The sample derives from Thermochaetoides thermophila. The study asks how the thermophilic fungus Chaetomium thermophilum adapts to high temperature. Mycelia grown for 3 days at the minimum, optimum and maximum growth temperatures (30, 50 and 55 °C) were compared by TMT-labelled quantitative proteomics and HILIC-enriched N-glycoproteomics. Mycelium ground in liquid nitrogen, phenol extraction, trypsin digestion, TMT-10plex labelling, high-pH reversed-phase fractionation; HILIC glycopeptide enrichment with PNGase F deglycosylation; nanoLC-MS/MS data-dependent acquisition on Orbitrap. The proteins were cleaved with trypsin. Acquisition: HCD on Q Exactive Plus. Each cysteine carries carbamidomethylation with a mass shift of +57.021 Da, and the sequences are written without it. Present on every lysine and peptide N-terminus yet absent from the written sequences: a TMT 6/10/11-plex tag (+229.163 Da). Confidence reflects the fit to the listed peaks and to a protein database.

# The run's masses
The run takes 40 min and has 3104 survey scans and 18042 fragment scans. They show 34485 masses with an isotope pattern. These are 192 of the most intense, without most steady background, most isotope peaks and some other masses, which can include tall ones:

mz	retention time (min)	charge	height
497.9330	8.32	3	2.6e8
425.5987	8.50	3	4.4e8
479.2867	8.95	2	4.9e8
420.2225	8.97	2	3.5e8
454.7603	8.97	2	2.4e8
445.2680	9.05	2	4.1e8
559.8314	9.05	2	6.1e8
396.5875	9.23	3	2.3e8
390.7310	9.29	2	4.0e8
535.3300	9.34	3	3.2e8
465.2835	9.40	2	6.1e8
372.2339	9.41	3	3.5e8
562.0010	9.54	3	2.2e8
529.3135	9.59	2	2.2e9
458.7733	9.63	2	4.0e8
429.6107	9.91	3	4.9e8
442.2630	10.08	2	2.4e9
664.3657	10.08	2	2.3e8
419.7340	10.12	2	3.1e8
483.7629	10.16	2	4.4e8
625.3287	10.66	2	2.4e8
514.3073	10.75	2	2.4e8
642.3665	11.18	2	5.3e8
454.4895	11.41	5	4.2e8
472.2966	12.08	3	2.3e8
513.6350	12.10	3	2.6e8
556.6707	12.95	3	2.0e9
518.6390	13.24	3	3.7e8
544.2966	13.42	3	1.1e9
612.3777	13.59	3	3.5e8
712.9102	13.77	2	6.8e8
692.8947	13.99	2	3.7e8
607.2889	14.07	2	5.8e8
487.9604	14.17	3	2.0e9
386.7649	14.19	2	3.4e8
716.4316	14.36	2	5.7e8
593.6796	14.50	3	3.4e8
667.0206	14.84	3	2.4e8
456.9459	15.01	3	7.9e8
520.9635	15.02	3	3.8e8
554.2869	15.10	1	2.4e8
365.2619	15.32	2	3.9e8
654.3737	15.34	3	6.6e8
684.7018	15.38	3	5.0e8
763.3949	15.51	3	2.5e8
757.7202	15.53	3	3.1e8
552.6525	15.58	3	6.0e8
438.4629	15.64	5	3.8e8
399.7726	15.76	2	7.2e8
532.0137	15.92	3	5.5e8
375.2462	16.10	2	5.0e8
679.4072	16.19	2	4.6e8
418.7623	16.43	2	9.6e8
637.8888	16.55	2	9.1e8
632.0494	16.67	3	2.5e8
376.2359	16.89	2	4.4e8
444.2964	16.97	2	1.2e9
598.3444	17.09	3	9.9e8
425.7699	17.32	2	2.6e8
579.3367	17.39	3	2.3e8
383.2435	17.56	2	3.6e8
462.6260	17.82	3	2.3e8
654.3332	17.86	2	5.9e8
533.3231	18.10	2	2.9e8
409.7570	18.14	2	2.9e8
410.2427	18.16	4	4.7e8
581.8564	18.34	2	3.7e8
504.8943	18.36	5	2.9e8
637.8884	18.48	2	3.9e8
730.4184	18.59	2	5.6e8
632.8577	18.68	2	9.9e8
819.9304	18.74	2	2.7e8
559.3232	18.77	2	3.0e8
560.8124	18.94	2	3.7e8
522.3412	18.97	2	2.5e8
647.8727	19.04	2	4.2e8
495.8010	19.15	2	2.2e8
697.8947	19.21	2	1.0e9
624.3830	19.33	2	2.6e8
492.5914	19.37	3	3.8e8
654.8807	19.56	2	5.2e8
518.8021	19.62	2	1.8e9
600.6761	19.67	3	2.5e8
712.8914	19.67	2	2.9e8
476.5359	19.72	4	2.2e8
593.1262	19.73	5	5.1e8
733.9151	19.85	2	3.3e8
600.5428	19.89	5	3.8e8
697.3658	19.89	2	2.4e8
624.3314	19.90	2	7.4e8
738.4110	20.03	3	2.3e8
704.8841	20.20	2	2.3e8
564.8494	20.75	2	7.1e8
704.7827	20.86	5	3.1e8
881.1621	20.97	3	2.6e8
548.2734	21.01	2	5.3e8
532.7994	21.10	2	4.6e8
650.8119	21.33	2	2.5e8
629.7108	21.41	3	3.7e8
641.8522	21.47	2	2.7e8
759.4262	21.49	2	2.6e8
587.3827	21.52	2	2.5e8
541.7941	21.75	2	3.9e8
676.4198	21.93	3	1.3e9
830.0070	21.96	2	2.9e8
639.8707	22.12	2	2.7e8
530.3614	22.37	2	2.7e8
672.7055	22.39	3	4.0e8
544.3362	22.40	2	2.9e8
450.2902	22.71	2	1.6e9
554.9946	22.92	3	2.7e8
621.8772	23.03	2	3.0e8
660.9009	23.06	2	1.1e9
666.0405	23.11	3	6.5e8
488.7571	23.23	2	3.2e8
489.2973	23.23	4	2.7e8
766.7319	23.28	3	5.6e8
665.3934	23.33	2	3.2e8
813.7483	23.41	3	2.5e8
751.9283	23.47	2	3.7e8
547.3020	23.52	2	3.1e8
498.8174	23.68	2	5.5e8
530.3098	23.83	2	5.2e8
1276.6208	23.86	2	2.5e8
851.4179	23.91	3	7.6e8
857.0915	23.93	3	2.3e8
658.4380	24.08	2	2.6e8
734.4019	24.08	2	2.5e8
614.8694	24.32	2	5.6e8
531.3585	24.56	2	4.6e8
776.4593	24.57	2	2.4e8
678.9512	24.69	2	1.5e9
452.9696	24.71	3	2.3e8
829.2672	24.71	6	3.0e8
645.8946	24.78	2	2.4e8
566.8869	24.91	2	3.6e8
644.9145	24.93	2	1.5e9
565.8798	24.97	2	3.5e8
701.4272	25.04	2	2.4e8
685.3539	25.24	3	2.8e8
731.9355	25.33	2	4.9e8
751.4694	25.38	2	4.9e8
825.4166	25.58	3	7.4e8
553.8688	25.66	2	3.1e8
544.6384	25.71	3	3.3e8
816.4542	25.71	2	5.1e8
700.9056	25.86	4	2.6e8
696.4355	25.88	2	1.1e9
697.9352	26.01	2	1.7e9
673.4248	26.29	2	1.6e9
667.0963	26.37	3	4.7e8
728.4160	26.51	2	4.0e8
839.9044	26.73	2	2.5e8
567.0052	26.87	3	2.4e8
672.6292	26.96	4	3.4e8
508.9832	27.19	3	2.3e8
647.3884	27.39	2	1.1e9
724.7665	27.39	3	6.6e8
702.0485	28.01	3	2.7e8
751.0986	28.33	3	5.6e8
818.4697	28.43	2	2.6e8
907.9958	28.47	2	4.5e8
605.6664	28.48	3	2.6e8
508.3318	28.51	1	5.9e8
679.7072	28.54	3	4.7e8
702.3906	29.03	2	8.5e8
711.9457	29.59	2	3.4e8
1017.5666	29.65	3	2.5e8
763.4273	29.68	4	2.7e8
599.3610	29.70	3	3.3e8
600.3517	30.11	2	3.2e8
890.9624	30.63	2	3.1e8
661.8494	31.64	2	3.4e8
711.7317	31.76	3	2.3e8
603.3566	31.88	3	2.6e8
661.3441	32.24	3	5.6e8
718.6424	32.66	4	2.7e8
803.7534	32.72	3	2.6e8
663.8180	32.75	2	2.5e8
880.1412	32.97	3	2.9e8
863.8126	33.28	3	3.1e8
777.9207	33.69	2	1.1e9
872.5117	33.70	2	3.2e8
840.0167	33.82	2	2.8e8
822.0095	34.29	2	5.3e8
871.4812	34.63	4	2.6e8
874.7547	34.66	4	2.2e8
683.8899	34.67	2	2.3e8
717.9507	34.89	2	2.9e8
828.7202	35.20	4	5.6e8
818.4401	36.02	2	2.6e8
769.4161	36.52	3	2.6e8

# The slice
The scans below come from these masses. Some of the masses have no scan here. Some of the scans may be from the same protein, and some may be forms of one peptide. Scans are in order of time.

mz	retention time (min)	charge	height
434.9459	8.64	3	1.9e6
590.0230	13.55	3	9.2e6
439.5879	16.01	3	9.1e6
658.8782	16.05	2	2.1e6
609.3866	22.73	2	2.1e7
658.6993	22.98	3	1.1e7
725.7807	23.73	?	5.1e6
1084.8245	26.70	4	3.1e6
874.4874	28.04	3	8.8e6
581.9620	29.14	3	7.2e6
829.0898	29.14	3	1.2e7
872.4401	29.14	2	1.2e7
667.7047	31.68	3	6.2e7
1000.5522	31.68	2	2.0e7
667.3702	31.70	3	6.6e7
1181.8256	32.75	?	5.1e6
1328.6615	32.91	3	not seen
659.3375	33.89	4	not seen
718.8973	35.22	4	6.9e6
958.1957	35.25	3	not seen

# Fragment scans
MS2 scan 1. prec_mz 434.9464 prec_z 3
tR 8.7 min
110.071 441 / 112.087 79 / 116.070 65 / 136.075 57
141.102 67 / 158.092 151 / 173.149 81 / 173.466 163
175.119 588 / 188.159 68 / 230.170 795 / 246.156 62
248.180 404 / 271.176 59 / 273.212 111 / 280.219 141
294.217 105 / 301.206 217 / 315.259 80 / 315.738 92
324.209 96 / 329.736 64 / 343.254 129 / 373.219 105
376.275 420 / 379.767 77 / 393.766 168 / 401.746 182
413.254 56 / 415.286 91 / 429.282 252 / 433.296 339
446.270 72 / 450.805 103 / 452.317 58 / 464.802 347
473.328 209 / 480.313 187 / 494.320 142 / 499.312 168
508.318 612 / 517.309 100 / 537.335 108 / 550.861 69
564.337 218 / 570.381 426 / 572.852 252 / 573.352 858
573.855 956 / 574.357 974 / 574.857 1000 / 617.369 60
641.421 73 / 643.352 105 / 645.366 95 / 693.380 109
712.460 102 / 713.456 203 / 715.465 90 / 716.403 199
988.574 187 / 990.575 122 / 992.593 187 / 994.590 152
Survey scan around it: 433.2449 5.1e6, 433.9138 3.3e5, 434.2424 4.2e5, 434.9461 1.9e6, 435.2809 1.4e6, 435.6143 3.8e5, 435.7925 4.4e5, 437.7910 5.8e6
Fragment ions:
whole tag: 230.170
b6++: 508.318
y1+: 175.119
b5++: 464.802
b4++: 429.282
y7+: 716.403
b3++: 393.766
b6-H2O++: 499.312
y1-NH3+: 158.092
b1++: 294.217
y5+: 517.309
y6+: 645.366
immonium R-NH3: 112.087
y4+: 446.270
b2++: 329.736
y2-NH3+: 271.176
Assignment: KAQAASLR (very high)
Source protein: GTPase-activating protein GYP7 (CTHT_0061650, G0SFD4, Chaetomium thermophilum)

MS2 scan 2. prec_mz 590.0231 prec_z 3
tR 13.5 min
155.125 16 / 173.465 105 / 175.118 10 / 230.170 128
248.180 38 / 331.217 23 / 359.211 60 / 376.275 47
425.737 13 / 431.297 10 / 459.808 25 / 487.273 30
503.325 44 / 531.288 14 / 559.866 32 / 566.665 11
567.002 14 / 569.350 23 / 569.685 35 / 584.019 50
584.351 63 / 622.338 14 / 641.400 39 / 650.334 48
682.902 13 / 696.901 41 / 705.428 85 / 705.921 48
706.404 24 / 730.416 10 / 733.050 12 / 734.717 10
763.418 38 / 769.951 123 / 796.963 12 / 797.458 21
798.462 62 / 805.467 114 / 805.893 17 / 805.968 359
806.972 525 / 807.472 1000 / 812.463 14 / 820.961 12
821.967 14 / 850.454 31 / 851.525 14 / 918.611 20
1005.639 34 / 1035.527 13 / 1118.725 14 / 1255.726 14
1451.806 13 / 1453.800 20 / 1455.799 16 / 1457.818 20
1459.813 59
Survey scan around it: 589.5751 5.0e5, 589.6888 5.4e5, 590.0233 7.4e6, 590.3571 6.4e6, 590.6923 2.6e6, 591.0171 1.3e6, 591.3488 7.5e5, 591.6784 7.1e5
Fragment ions:
whole tag: 230.170
y8++: 705.428
prec-NH3+++: 584.351
b1+: 359.211
prec-H2O+++: 584.019
b3+: 650.334
y1+: 376.275
y5++: 503.325
b8++: 696.901
y7++: 641.400
b4+: 763.418
y5+: 1005.639
y6++: 559.866
b5+: 850.454
b2+: 487.273
y4++: 459.808
a1+: 331.217
y4+: 918.611
a3+: 622.338
y6+: 1118.725
b7+: 1035.527
y3++: 431.297
Assignment: EQYLSGQKK (very high)
Source protein: Large ribosomal subunit protein uL15 (CTHT_0067510, G0SGT6, Chaetomium thermophilum)

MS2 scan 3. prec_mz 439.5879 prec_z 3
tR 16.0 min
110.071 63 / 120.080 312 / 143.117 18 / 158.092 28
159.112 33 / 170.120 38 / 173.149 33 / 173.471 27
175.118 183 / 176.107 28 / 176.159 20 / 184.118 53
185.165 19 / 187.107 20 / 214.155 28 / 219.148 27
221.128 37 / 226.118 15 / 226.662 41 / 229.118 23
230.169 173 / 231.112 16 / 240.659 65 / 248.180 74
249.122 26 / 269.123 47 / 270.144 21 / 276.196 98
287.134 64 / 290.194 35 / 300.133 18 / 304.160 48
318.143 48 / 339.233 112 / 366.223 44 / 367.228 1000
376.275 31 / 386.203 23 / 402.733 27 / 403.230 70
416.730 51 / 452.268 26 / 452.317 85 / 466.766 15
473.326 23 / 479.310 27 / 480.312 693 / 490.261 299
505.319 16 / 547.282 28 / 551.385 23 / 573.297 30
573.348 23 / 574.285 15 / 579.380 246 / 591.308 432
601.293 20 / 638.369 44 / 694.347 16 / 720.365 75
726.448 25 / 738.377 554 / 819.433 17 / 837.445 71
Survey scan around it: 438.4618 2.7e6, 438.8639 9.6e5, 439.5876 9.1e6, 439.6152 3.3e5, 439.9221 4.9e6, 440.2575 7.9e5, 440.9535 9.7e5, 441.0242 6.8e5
Fragment ions:
b1+: 367.228
b2+: 480.312
y6+: 738.377
y5+: 591.308
immonium F: 120.080
y4+: 490.261
b3+: 579.380
y1+: 175.118
whole tag: 230.169
a1+: 339.233
a2+: 452.317
y6-H2O+: 720.365
y7+: 837.445
y3+: 403.230
b2++: 240.659
y2-NH3+: 287.134
immonium H: 110.071
b1++: 184.118
y2+: 304.160
internal FT-CO: 221.128
b3++: 290.194
internal SV-CO: 159.112
y5-H2O+: 573.297
y1-NH3+: 158.092
internal FT: 249.122
b4+: 726.448
a3+: 551.385
y3-NH3+: 386.203
internal VE: 229.118
internal SV: 187.107
y7-H2O+: 819.433
internal FT-H2O: 231.112
y5-NH3+: 574.285
y8-H2O++: 466.766
Assignment: HIVFTSVER (very high)
Source protein: NmrA-like domain-containing protein (CTHT_0019810, G0S363, Chaetomium thermophilum)

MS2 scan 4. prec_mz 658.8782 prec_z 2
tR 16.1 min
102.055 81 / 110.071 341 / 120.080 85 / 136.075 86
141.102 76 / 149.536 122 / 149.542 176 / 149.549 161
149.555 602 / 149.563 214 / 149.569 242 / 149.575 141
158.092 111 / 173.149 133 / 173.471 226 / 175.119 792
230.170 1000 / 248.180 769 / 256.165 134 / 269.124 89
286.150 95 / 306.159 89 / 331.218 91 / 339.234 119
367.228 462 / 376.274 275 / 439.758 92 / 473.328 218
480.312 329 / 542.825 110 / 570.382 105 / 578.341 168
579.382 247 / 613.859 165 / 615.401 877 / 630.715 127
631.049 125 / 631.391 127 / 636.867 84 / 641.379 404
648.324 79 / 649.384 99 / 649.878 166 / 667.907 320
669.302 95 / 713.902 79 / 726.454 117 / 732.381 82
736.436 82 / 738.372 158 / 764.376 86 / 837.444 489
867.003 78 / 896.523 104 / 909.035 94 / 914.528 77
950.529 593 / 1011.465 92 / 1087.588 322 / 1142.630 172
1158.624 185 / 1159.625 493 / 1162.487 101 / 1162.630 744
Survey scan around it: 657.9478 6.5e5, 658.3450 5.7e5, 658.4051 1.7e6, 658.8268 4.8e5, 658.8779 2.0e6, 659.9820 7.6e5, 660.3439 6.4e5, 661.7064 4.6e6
The same neutral mass as scan 3, in a different charge state and at about the same time. Recurring here: that scan's b1+, b2+, b3+, b4+, y1+, y6+ and y7+.
Fragment ions:
whole tag: 230.170
y1+: 175.119
y8+: 950.529
y7+: 837.444
b1+: 367.228
immonium H: 110.071
b2+: 480.312
b3+: 579.382
b8+: 1142.630
prec-H2O++: 649.878
y6+: 738.372
a1+: 339.234
b4+: 726.454
y1-NH3+: 158.092
b6-H2O+: 896.523
y2-H2O+: 286.150
immonium F: 120.080
immonium E: 102.055
b6+: 914.528
Assignment: HIVFTSVER (very high)
Source protein: NmrA-like domain-containing protein (CTHT_0019810, G0S363, Chaetomium thermophilum)

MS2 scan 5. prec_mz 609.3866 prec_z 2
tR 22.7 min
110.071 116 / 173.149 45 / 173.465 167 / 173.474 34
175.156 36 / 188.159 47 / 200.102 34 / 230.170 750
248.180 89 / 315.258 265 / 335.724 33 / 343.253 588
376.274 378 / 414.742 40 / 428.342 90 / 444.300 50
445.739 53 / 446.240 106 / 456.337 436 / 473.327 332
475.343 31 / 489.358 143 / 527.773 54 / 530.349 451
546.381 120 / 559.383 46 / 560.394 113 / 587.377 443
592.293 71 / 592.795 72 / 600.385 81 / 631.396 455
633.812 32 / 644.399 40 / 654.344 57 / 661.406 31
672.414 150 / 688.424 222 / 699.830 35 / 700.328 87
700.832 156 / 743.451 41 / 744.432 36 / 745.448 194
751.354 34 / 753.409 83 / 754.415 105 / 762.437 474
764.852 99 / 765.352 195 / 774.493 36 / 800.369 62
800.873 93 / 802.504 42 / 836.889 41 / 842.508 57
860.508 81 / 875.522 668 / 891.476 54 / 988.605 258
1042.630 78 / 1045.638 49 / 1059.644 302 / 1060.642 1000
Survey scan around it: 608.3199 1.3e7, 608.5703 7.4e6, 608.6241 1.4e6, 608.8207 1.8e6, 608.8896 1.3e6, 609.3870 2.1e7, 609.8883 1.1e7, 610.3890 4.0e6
Fragment ions:
whole tag: 230.170
y6+: 875.522
b1+: 343.253
y5+: 762.437
y4+: 631.396
y3+: 530.349
b3+: 587.377
b2+: 456.337
y1+: 376.274
y2+: 473.327
a1+: 315.258
b4+: 688.424
b5+: 745.448
a2+: 428.342
prec-H2O++: 600.385
a3+: 559.383
y5-H2O+: 744.432
Assignment: LLMTGPK (very high)
Source protein: Mitochondrial carrier protein (CTHT_0007260, G0RYM9, Chaetomium thermophilum)
Looks chimeric with: LTLDAVK/2 at m/z 609.40, with b2+ 444.300, y2+ 475.343, y3+ 546.381, y4+ 661.406, b4+ 672.414, b5+ 743.451, y5+ 774.493

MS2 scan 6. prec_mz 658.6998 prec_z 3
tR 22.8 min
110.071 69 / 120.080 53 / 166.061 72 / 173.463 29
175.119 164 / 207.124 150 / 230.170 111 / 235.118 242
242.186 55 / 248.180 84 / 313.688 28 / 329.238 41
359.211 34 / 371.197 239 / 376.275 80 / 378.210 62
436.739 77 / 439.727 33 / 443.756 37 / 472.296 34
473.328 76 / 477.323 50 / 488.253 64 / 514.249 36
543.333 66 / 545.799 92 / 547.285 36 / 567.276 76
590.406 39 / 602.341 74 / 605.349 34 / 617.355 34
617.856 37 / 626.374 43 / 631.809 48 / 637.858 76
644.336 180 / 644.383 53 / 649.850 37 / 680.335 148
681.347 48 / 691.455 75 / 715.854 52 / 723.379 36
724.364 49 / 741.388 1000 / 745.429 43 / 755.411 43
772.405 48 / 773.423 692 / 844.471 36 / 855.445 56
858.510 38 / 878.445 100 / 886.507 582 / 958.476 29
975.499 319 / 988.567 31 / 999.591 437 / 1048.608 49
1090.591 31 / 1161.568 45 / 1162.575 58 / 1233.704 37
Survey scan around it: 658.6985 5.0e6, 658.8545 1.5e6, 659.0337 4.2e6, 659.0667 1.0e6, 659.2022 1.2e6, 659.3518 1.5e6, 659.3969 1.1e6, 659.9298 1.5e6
Fragment ions:
y7+: 741.388
b5+: 773.423
b6+: 886.507
b7+: 999.591
y9+: 975.499
internal PH: 235.118
y7++: 371.197
y6+: 644.336
y1+: 175.119
internal PH-CO: 207.124
whole tag: 230.170
y8+: 878.445
internal PPTGVD: 567.276
immonium H: 110.071
b3+: 543.333
y9++: 488.253
b4+: 644.383
y7-NH3+: 724.364
a5+: 745.429
b5-H2O+: 755.411
b4-H2O+: 626.374
a6+: 858.510
b9+: 1233.704
b9++ isotope: 617.856
y7-H2O+: 723.379
y5+: 547.285
b1+: 359.211
b2+: 472.296
b9++: 617.355
y8++: 439.727
y9-NH3+: 958.476
Assignment: ELATEILPHPPTGVDR (very high)
Source protein: 2-oxoglutarate dehydrogenase, mitochondrial (CTHT_0001270, G0RZ09, Chaetomium thermophilum)

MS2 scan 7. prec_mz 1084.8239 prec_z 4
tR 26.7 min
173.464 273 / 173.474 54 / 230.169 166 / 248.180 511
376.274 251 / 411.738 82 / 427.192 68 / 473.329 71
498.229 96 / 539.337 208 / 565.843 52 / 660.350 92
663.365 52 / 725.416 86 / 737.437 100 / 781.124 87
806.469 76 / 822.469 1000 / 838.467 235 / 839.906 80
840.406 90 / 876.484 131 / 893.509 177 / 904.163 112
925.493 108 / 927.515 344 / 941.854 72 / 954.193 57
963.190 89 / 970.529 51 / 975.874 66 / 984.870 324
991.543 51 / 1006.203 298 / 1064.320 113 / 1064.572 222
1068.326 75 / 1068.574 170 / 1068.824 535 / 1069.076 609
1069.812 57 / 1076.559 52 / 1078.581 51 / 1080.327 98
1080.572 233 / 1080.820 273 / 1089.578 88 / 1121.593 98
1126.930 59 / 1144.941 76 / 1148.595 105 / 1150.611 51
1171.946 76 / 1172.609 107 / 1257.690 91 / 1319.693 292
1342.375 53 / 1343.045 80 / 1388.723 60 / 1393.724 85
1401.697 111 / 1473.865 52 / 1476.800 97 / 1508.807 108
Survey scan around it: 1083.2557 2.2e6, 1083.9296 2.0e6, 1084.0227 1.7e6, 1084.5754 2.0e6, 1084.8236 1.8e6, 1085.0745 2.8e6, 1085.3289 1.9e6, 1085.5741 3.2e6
Fragment ions: no ion series assigned
Assignment: no confident match

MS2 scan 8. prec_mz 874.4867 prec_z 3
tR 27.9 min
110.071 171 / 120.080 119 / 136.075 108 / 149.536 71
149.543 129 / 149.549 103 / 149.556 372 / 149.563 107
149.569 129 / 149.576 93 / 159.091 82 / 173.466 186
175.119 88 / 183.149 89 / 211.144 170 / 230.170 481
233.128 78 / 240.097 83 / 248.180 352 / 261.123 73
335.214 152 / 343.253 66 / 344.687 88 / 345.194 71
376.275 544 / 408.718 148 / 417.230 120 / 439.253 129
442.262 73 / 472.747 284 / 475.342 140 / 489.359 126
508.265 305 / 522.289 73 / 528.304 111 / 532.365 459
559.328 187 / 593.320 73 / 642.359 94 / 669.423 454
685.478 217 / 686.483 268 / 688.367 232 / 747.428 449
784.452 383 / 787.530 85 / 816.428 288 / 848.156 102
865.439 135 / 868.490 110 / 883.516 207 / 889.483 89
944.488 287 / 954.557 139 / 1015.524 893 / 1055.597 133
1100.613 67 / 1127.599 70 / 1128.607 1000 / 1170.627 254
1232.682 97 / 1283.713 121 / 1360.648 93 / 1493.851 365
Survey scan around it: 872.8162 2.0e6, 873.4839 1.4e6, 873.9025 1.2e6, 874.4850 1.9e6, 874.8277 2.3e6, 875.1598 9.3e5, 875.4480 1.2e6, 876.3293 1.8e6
Fragment ions:
b8+: 1128.607
b7+: 1015.524
y1+: 376.275
whole tag: 230.170
y3+: 532.365
y4+: 669.423
y12++: 747.428
y5+: 784.452
y12+: 1493.851
b5+: 816.428
b6+: 944.488
y9+: 1170.627
b4+: 688.367
y6+: 883.516
b3+: 559.328
immonium H: 110.071
internal IP: 211.144
y4++: 335.214
y2+: 475.342
y7+: 954.557
y8+: 1055.597
internal PLID: 439.253
y10+: 1283.713
y8++: 528.304
prec-H2O+++: 868.490
y10++: 642.359
internal IP-CO: 183.149
y6++: 442.262
a8+: 1100.613
b1+: 343.253
Assignment: LSEEQQAIPLIDTAVDHGVK (very high)
Source protein: NmrA-like domain-containing protein (CTHT_0019810, G0S363, Chaetomium thermophilum)

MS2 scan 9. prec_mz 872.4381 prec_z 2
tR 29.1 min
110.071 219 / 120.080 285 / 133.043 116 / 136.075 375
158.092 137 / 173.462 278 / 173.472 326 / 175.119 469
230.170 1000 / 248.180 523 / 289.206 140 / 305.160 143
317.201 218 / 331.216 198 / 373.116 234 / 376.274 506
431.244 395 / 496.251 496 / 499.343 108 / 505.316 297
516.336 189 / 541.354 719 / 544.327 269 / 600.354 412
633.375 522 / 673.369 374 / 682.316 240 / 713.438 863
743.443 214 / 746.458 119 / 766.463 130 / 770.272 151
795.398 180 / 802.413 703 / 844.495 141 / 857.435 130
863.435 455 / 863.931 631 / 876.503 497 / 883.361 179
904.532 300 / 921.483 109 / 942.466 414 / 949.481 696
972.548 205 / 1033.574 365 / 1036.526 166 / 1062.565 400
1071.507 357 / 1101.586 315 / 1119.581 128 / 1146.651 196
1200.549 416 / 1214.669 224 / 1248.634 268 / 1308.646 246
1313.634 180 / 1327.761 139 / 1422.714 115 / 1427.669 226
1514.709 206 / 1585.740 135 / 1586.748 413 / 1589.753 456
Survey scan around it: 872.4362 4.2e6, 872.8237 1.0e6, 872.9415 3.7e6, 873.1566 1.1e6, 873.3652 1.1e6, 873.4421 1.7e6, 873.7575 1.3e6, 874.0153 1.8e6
Fragment ions:
whole tag: 230.170
b5+: 802.413
b6+: 949.481
prec-NH3++: 863.931
y4+: 496.251
y1+: 175.119
prec-H2O++: 863.435
y10+: 1200.549
y8+: 942.466
b7+: 1062.565
b2+: 431.244
b4+: 673.369
y9+: 1071.507
immonium F: 120.080
b3+: 544.327
b9+: 1248.634
y6+: 682.316
y12+: 1427.669
b1+: 317.201
a3+: 516.336
y7+: 795.398
y11+: 1313.634
y2-NH3+: 305.160
a1+: 289.206
y1-NH3+: 158.092
b8+: 1119.581
a6+: 921.483
Assignment: SNIEEFIGESSFR (very high)
Source protein: 2-oxoglutarate dehydrogenase, mitochondrial (CTHT_0001270, G0RZ09, Chaetomium thermophilum)

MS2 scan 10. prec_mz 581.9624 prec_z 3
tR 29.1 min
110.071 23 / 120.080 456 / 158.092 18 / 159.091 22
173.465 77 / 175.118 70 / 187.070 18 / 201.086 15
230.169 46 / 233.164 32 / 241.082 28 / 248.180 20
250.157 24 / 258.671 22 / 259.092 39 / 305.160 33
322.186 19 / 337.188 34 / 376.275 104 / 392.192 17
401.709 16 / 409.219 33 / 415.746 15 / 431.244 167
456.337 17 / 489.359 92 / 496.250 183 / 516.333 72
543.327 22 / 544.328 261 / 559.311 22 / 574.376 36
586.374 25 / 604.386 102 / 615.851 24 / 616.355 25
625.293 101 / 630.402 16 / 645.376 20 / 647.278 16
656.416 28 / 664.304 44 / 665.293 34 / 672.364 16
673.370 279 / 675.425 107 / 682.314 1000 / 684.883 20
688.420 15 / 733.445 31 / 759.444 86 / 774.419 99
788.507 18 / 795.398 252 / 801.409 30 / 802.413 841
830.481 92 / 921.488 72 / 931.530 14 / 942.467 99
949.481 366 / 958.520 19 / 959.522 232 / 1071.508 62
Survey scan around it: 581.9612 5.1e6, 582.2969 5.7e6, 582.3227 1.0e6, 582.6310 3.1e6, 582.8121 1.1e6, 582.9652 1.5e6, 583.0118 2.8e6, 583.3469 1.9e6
The same neutral mass as scan 9, in a different charge state and at about the same time. The peaks in common include scan 9's b5+, b6+, y1+, y4+, y6+, y7+, y8+ and y9+.
Fragment ions:
y6+: 682.314
b5+: 802.413
immonium F: 120.080
b6+: 949.481
b4+: 673.370
b3+: 544.328
y7+: 795.398
y4+: 496.250
b2+: 431.244
y5+: 625.293
a5+: 774.419
y8+: 942.467
a6+: 921.488
a3+: 516.333
y1+: 175.118
y9+: 1071.508
whole tag: 230.169
y6-H2O+: 664.304
internal EE: 259.092
y6-NH3+: 665.293
y2-NH3+: 305.160
y3+: 409.219
internal EE-H2O: 241.082
a4+: 645.376
y2+: 322.186
y1-NH3+: 158.092
internal GE: 187.070
y3-NH3+: 392.192
Assignment: SNIEEFIGESSFR (very high)
Source protein: 2-oxoglutarate dehydrogenase, mitochondrial (CTHT_0001270, G0RZ09, Chaetomium thermophilum)

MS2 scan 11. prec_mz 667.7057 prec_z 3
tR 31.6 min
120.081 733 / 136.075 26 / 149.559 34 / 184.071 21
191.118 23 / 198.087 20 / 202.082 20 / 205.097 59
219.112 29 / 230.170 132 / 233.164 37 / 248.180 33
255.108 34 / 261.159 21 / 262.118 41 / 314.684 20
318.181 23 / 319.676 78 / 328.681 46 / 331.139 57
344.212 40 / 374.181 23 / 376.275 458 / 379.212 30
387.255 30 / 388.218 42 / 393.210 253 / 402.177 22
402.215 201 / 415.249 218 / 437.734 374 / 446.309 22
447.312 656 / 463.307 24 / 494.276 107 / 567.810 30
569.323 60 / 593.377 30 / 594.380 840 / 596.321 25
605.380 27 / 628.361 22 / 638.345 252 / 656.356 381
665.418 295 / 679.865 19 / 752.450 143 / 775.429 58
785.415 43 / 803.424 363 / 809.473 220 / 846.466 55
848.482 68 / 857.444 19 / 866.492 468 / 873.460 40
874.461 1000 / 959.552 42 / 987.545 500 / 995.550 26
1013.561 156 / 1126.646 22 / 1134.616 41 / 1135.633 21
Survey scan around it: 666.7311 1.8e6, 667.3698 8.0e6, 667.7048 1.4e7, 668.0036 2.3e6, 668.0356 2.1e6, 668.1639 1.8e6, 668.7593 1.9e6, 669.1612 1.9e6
Fragment ions:
b7+: 874.461
y3+: 594.380
immonium F: 120.081
y2+: 447.312
b8+: 987.545
y7+: 866.492
y1+: 376.275
b5+: 656.356
b6+: 803.424
y4+: 665.418
b5-H2O+: 638.345
y6+: 809.473
b2+: 415.249
y8+: 1013.561
y5+: 752.450
whole tag: 230.170
y7-H2O+: 848.482
b4+: 569.323
internal FG: 205.097
a6+: 775.429
a7+: 846.466
b6-H2O+: 785.415
a8+: 959.552
internal FGG: 262.118
b9+: 1134.616
b1+: 344.212
internal LF-CO: 233.164
a2+: 387.255
internal FA: 219.112
y8-H2O+: 995.550
internal FA-CO: 191.118
internal LFG: 318.181
a5+: 628.361
y9+: 1126.646
internal GGS-H2O: 184.071
internal LF: 261.159
internal GGS: 202.082
Assignment: NAPGSFALFGGSAFAK with an M+1 precursor (very high)
Source protein: Mitochondrial carrier protein (CTHT_0007260, G0RYM9, Chaetomium thermophilum)

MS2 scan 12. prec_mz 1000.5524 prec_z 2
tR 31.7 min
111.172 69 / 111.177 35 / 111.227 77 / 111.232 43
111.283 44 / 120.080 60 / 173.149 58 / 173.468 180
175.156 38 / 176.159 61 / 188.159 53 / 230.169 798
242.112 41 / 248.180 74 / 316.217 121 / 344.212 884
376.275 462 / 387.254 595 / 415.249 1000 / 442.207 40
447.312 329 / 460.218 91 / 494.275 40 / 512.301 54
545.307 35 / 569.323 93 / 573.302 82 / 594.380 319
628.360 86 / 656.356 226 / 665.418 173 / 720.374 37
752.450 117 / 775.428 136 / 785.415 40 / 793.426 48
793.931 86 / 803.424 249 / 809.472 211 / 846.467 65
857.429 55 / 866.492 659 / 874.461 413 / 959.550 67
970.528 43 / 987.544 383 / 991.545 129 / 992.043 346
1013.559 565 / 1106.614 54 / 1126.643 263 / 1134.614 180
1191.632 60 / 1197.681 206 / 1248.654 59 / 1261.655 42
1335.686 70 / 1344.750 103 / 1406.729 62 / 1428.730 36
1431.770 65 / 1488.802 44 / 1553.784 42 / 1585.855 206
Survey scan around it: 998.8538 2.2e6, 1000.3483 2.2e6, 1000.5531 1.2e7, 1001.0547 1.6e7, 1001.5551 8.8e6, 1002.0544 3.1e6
Fragment ions:
b2+: 415.249
b1+: 344.212
whole tag: 230.169
y7+: 866.492
a2+: 387.254
y8+: 1013.559
y1+: 376.275
b7+: 874.461
b8+: 987.544
prec-NH3++: 992.043
y2+: 447.312
y3+: 594.380
y9+: 1126.643
b6+: 803.424
b5+: 656.356
y6+: 809.472
y14+: 1585.855
y10+: 1197.681
b9+: 1134.614
y4+: 665.418
a6+: 775.428
prec-H2O++: 991.545
a1+: 316.217
y5+: 752.450
y11+: 1344.750
b4+: 569.323
internal PGSFA: 460.218
y14++ isotope: 793.931
a5+: 628.360
internal PGSFAL: 573.302
b12+: 1335.686
a8+: 959.550
a7+: 846.467
y12+: 1431.770
b13+: 1406.729
b10+: 1191.632
immonium F: 120.080
b11+: 1248.654
b7-NH3+: 857.429
b3+: 512.301
a9+: 1106.614
y14++: 793.426
y13+: 1488.802
b14+: 1553.784
internal PGS: 242.112
b6-H2O+: 785.415
Assignment: NAPGSFALFGGSAFAK (very high)
Source protein: Mitochondrial carrier protein (CTHT_0007260, G0RYM9, Chaetomium thermophilum)

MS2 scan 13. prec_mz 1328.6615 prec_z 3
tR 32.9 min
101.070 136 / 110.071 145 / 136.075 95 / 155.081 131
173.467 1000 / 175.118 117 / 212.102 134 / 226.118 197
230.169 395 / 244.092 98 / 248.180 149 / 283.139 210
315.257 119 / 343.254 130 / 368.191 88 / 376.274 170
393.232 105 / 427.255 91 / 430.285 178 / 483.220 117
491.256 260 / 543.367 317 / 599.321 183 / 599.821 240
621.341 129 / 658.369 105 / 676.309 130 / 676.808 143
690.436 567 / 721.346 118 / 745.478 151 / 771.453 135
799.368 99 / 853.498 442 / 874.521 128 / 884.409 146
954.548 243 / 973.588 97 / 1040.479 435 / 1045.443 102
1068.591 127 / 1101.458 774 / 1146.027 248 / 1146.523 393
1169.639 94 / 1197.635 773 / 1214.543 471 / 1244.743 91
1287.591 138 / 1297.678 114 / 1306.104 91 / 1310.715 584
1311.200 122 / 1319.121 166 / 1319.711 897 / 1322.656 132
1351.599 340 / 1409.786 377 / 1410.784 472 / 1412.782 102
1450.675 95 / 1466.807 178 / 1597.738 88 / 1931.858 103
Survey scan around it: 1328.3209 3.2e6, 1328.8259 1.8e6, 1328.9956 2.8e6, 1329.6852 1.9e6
Fragment ions:
y10+: 1101.458
b8+: 1197.635
b9+: 1310.715
b4+: 690.436
b10+ isotope: 1410.784
y11+: 1214.543
b5+: 853.498
y19++: 1040.479
whole tag: 230.169
y21++ isotope: 1146.523
b10+: 1409.786
y12+: 1351.599
b3+: 543.367
y5+: 491.256
y21++: 1146.027
b6+: 954.548
internal GPQ: 283.139
internal PQ: 226.118
b2+: 430.285
b11+: 1466.807
y8+: 884.409
immonium H: 110.071
y12++ isotope: 676.808
immonium Q: 101.070
internal PN: 212.102
internal GP: 155.081
b1+: 343.254
y12++: 676.309
b7+: 1068.591
a1+: 315.257
y7+: 721.346
y1+: 175.118
internal PGVND: 483.220
y14++: 799.368
internal NE: 244.092
y13+: 1450.675
immonium Y: 136.075
a8+: 1169.639
internal NPGV: 368.191
y14+: 1597.738
Assignment: LSLFYTNEIVGPQPNPGVNDFVHIGCYTEGTTGR with an M+2 precursor (moderate) / LSLFYTNEIVGPQPN[Deamidated]PGVNDFVHIGCYTEGTTGR with an M+1 precursor (very low)
Source protein: Glyoxal oxidase-like protein (CTHT_0053960, G0SBL0, Chaetomium thermophilum)

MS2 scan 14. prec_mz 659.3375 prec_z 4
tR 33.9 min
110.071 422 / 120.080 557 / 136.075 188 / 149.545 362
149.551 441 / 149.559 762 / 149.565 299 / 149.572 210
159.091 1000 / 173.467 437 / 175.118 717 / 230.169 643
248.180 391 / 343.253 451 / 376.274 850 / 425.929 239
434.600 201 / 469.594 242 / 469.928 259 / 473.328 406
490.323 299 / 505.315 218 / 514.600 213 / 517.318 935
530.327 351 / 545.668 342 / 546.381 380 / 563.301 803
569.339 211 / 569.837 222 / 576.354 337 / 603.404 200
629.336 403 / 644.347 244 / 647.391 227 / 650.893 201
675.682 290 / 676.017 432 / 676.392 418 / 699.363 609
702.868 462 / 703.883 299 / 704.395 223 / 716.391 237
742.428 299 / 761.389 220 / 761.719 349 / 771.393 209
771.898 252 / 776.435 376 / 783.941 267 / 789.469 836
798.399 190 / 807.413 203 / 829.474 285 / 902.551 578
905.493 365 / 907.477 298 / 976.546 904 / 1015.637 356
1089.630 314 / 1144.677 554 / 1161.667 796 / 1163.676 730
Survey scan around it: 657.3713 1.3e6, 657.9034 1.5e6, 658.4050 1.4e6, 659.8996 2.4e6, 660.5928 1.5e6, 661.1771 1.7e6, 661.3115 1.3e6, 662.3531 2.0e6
Fragment ions:
immonium W: 159.091
y1+: 376.274
whole tag: 230.169
immonium F: 120.080
b10++: 702.868
immonium H: 110.071
b9++: 629.336
y5+: 776.435
y3+: 576.354
y6+: 907.477
b11++ isotope: 771.898
y4+: 647.391
y2+: 505.315
b11+++: 514.600
b11++: 771.393
Assignment: RDPALMCIAFHWMEAAEK (high)
Source protein: Uncharacterized protein (CTHT_0024910, G0S5N6, Chaetomium thermophilum)
Looks chimeric with: LFIGELLER/2 at m/z 659.90, with y1+ 175.118, b2+ 490.323, y4+ 530.327, b3+ 603.404, y6+ 716.391, b5+ 789.469, y7+ 829.474, b6+ 902.551, y8+ 976.546, b7+ 1015.637, b8+ 1144.677

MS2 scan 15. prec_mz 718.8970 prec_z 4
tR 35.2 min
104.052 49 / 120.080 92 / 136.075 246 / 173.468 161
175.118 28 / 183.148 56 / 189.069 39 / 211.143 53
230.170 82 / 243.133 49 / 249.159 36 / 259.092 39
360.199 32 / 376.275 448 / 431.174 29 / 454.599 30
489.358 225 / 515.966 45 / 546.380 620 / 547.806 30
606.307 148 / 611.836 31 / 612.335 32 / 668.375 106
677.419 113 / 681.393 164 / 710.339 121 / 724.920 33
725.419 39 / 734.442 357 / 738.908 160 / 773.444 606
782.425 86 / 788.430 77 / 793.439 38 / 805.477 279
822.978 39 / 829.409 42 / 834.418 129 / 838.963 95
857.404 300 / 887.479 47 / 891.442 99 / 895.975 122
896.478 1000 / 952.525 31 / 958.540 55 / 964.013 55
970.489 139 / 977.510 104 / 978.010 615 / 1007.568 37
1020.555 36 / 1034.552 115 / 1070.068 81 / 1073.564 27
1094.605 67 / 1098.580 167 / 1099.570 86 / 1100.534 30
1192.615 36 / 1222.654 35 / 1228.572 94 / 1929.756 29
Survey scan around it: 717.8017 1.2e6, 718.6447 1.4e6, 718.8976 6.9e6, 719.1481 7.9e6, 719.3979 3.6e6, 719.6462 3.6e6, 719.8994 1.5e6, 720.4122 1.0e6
Fragment ions:
b13++: 896.478
y3+: 546.380
b14++: 978.010
y1+: 376.275
y5+: 734.442
y6+: 805.477
immonium Y: 136.075
y2+: 489.358
b17++: 1098.580
b9++: 681.393
b10++: 738.908
b4+: 606.307
b6+: 834.418
b15++: 1034.552
y4+: 677.419
b7+: 891.442
b12++: 838.963
immonium F: 120.080
b11++: 782.425
whole tag: 230.170
b16++: 1070.068
immonium M: 104.052
b13-H2O++: 887.479
internal GM: 189.069
b19++: 1192.615
internal DSLD: 431.174
Assignment: FGGDLDGLKDSLDYIAGMGIK (very high)
Source protein: alpha-1,3-glucan synthase (CTHT_0020670, G0S3E0, Chaetomium thermophilum)

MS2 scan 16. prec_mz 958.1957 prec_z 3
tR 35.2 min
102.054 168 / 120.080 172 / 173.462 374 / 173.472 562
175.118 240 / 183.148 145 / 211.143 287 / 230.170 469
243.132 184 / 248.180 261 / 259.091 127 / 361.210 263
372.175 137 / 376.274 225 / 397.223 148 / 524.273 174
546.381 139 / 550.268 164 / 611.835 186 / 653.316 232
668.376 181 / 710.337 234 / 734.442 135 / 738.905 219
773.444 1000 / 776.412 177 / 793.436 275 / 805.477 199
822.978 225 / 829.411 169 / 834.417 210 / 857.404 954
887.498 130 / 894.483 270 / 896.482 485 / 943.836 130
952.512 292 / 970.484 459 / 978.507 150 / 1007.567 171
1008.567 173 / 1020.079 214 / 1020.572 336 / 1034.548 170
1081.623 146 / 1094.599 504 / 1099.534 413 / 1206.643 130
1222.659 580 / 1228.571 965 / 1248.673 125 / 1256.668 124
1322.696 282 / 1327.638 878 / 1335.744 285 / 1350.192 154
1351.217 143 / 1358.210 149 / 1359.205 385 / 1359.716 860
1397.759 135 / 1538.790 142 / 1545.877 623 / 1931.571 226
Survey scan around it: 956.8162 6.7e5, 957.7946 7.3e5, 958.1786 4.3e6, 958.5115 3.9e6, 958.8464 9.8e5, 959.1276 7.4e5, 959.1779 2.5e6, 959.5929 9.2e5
Same neutral mass as scan 15, at another charge and at about the same time. Shared peaks include that scan's b6+, b10++, b13++, b15++, y1+, y3+, y5+ and y6+.
Fragment ions:
b13++: 896.482
whole tag: 230.170
y15++ isotope: 1020.572
prec-NH3+++: 952.512
y1+: 376.274
b10++: 738.905
y15++: 1020.079
b6+: 834.417
y6+: 805.477
immonium F: 120.080
b15++: 1034.548
y8+: 1081.623
y3+: 546.381
y5+: 734.442
y20++: 1248.673
Assignment: FGGDLDGLKDSLDYIAGMGIK (high)
Source protein: alpha-1,3-glucan synthase (CTHT_0020670, G0S3E0, Chaetomium thermophilum)

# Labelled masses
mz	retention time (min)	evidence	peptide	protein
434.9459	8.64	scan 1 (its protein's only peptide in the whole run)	KAQAASLR	GTPase-activating protein GYP7 (G0SFD4) (rests on one peptide)
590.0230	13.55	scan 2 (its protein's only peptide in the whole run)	EQYLSGQKK	Large ribosomal subunit protein uL15 (G0SGT6) (rests on one peptide)
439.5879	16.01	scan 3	HIVFTSVER	NmrA-like domain-containing protein (G0S363)
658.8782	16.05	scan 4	HIVFTSVER	NmrA-like domain-containing protein (G0S363)
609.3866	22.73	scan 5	LLMTGPK	Mitochondrial carrier protein (G0RYM9)
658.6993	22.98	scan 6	ELATEILPHPPTGVDR	2-oxoglutarate dehydrogenase, mitochondrial (G0RZ09)
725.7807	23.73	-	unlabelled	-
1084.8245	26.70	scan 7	unlabelled	-
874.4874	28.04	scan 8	LSEEQQAIPLIDTAVDHGVK	NmrA-like domain-containing protein (G0S363)
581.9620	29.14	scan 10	SNIEEFIGESSFR	2-oxoglutarate dehydrogenase, mitochondrial (G0RZ09)
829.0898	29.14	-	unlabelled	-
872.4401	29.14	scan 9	SNIEEFIGESSFR	2-oxoglutarate dehydrogenase, mitochondrial (G0RZ09)
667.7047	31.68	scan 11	NAPGSFALFGGSAFAK with an M+1 precursor	Mitochondrial carrier protein (G0RYM9)
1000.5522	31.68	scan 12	NAPGSFALFGGSAFAK	Mitochondrial carrier protein (G0RYM9)
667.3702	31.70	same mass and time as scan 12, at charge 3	NAPGSFALFGGSAFAK	Mitochondrial carrier protein (G0RYM9)
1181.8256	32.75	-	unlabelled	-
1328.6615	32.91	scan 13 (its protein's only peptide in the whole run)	LSLFYTNEIVGPQPNPGVNDFVHIGCYTEGTTGR with an M+2 precursor (uncertain)	Glyoxal oxidase-like protein (G0SBL0) (rests on one peptide)
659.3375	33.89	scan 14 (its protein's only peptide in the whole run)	RDPALMCIAFHWMEAAEK	Uncharacterized protein (G0S5N6) (rests on one peptide)
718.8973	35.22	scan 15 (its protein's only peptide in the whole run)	FGGDLDGLKDSLDYIAGMGIK	alpha-1,3-glucan synthase (G0S3E0) (rests on one peptide)
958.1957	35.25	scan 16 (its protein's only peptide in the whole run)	FGGDLDGLKDSLDYIAGMGIK	alpha-1,3-glucan synthase (G0S3E0) (rests on one peptide)

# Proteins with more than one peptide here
- Scans 3, 4 and 8: 2 peptides of NmrA-like domain-containing protein (CTHT_0019810, G0S363, Chaetomium thermophilum). These scans cover residues 92-120 of its 307 residues.
- Scans 5, 11 and 12: 2 peptides of Mitochondrial carrier protein (CTHT_0007260, G0RYM9, Chaetomium thermophilum). These scans cover residues 186-201 and 278-284 of its 305 residues.
- Scans 6, 9 and 10: 2 peptides of 2-oxoglutarate dehydrogenase, mitochondrial (CTHT_0001270, G0RZ09, Chaetomium thermophilum). These scans cover residues 610-625 and 880-892 of its 1042 residues.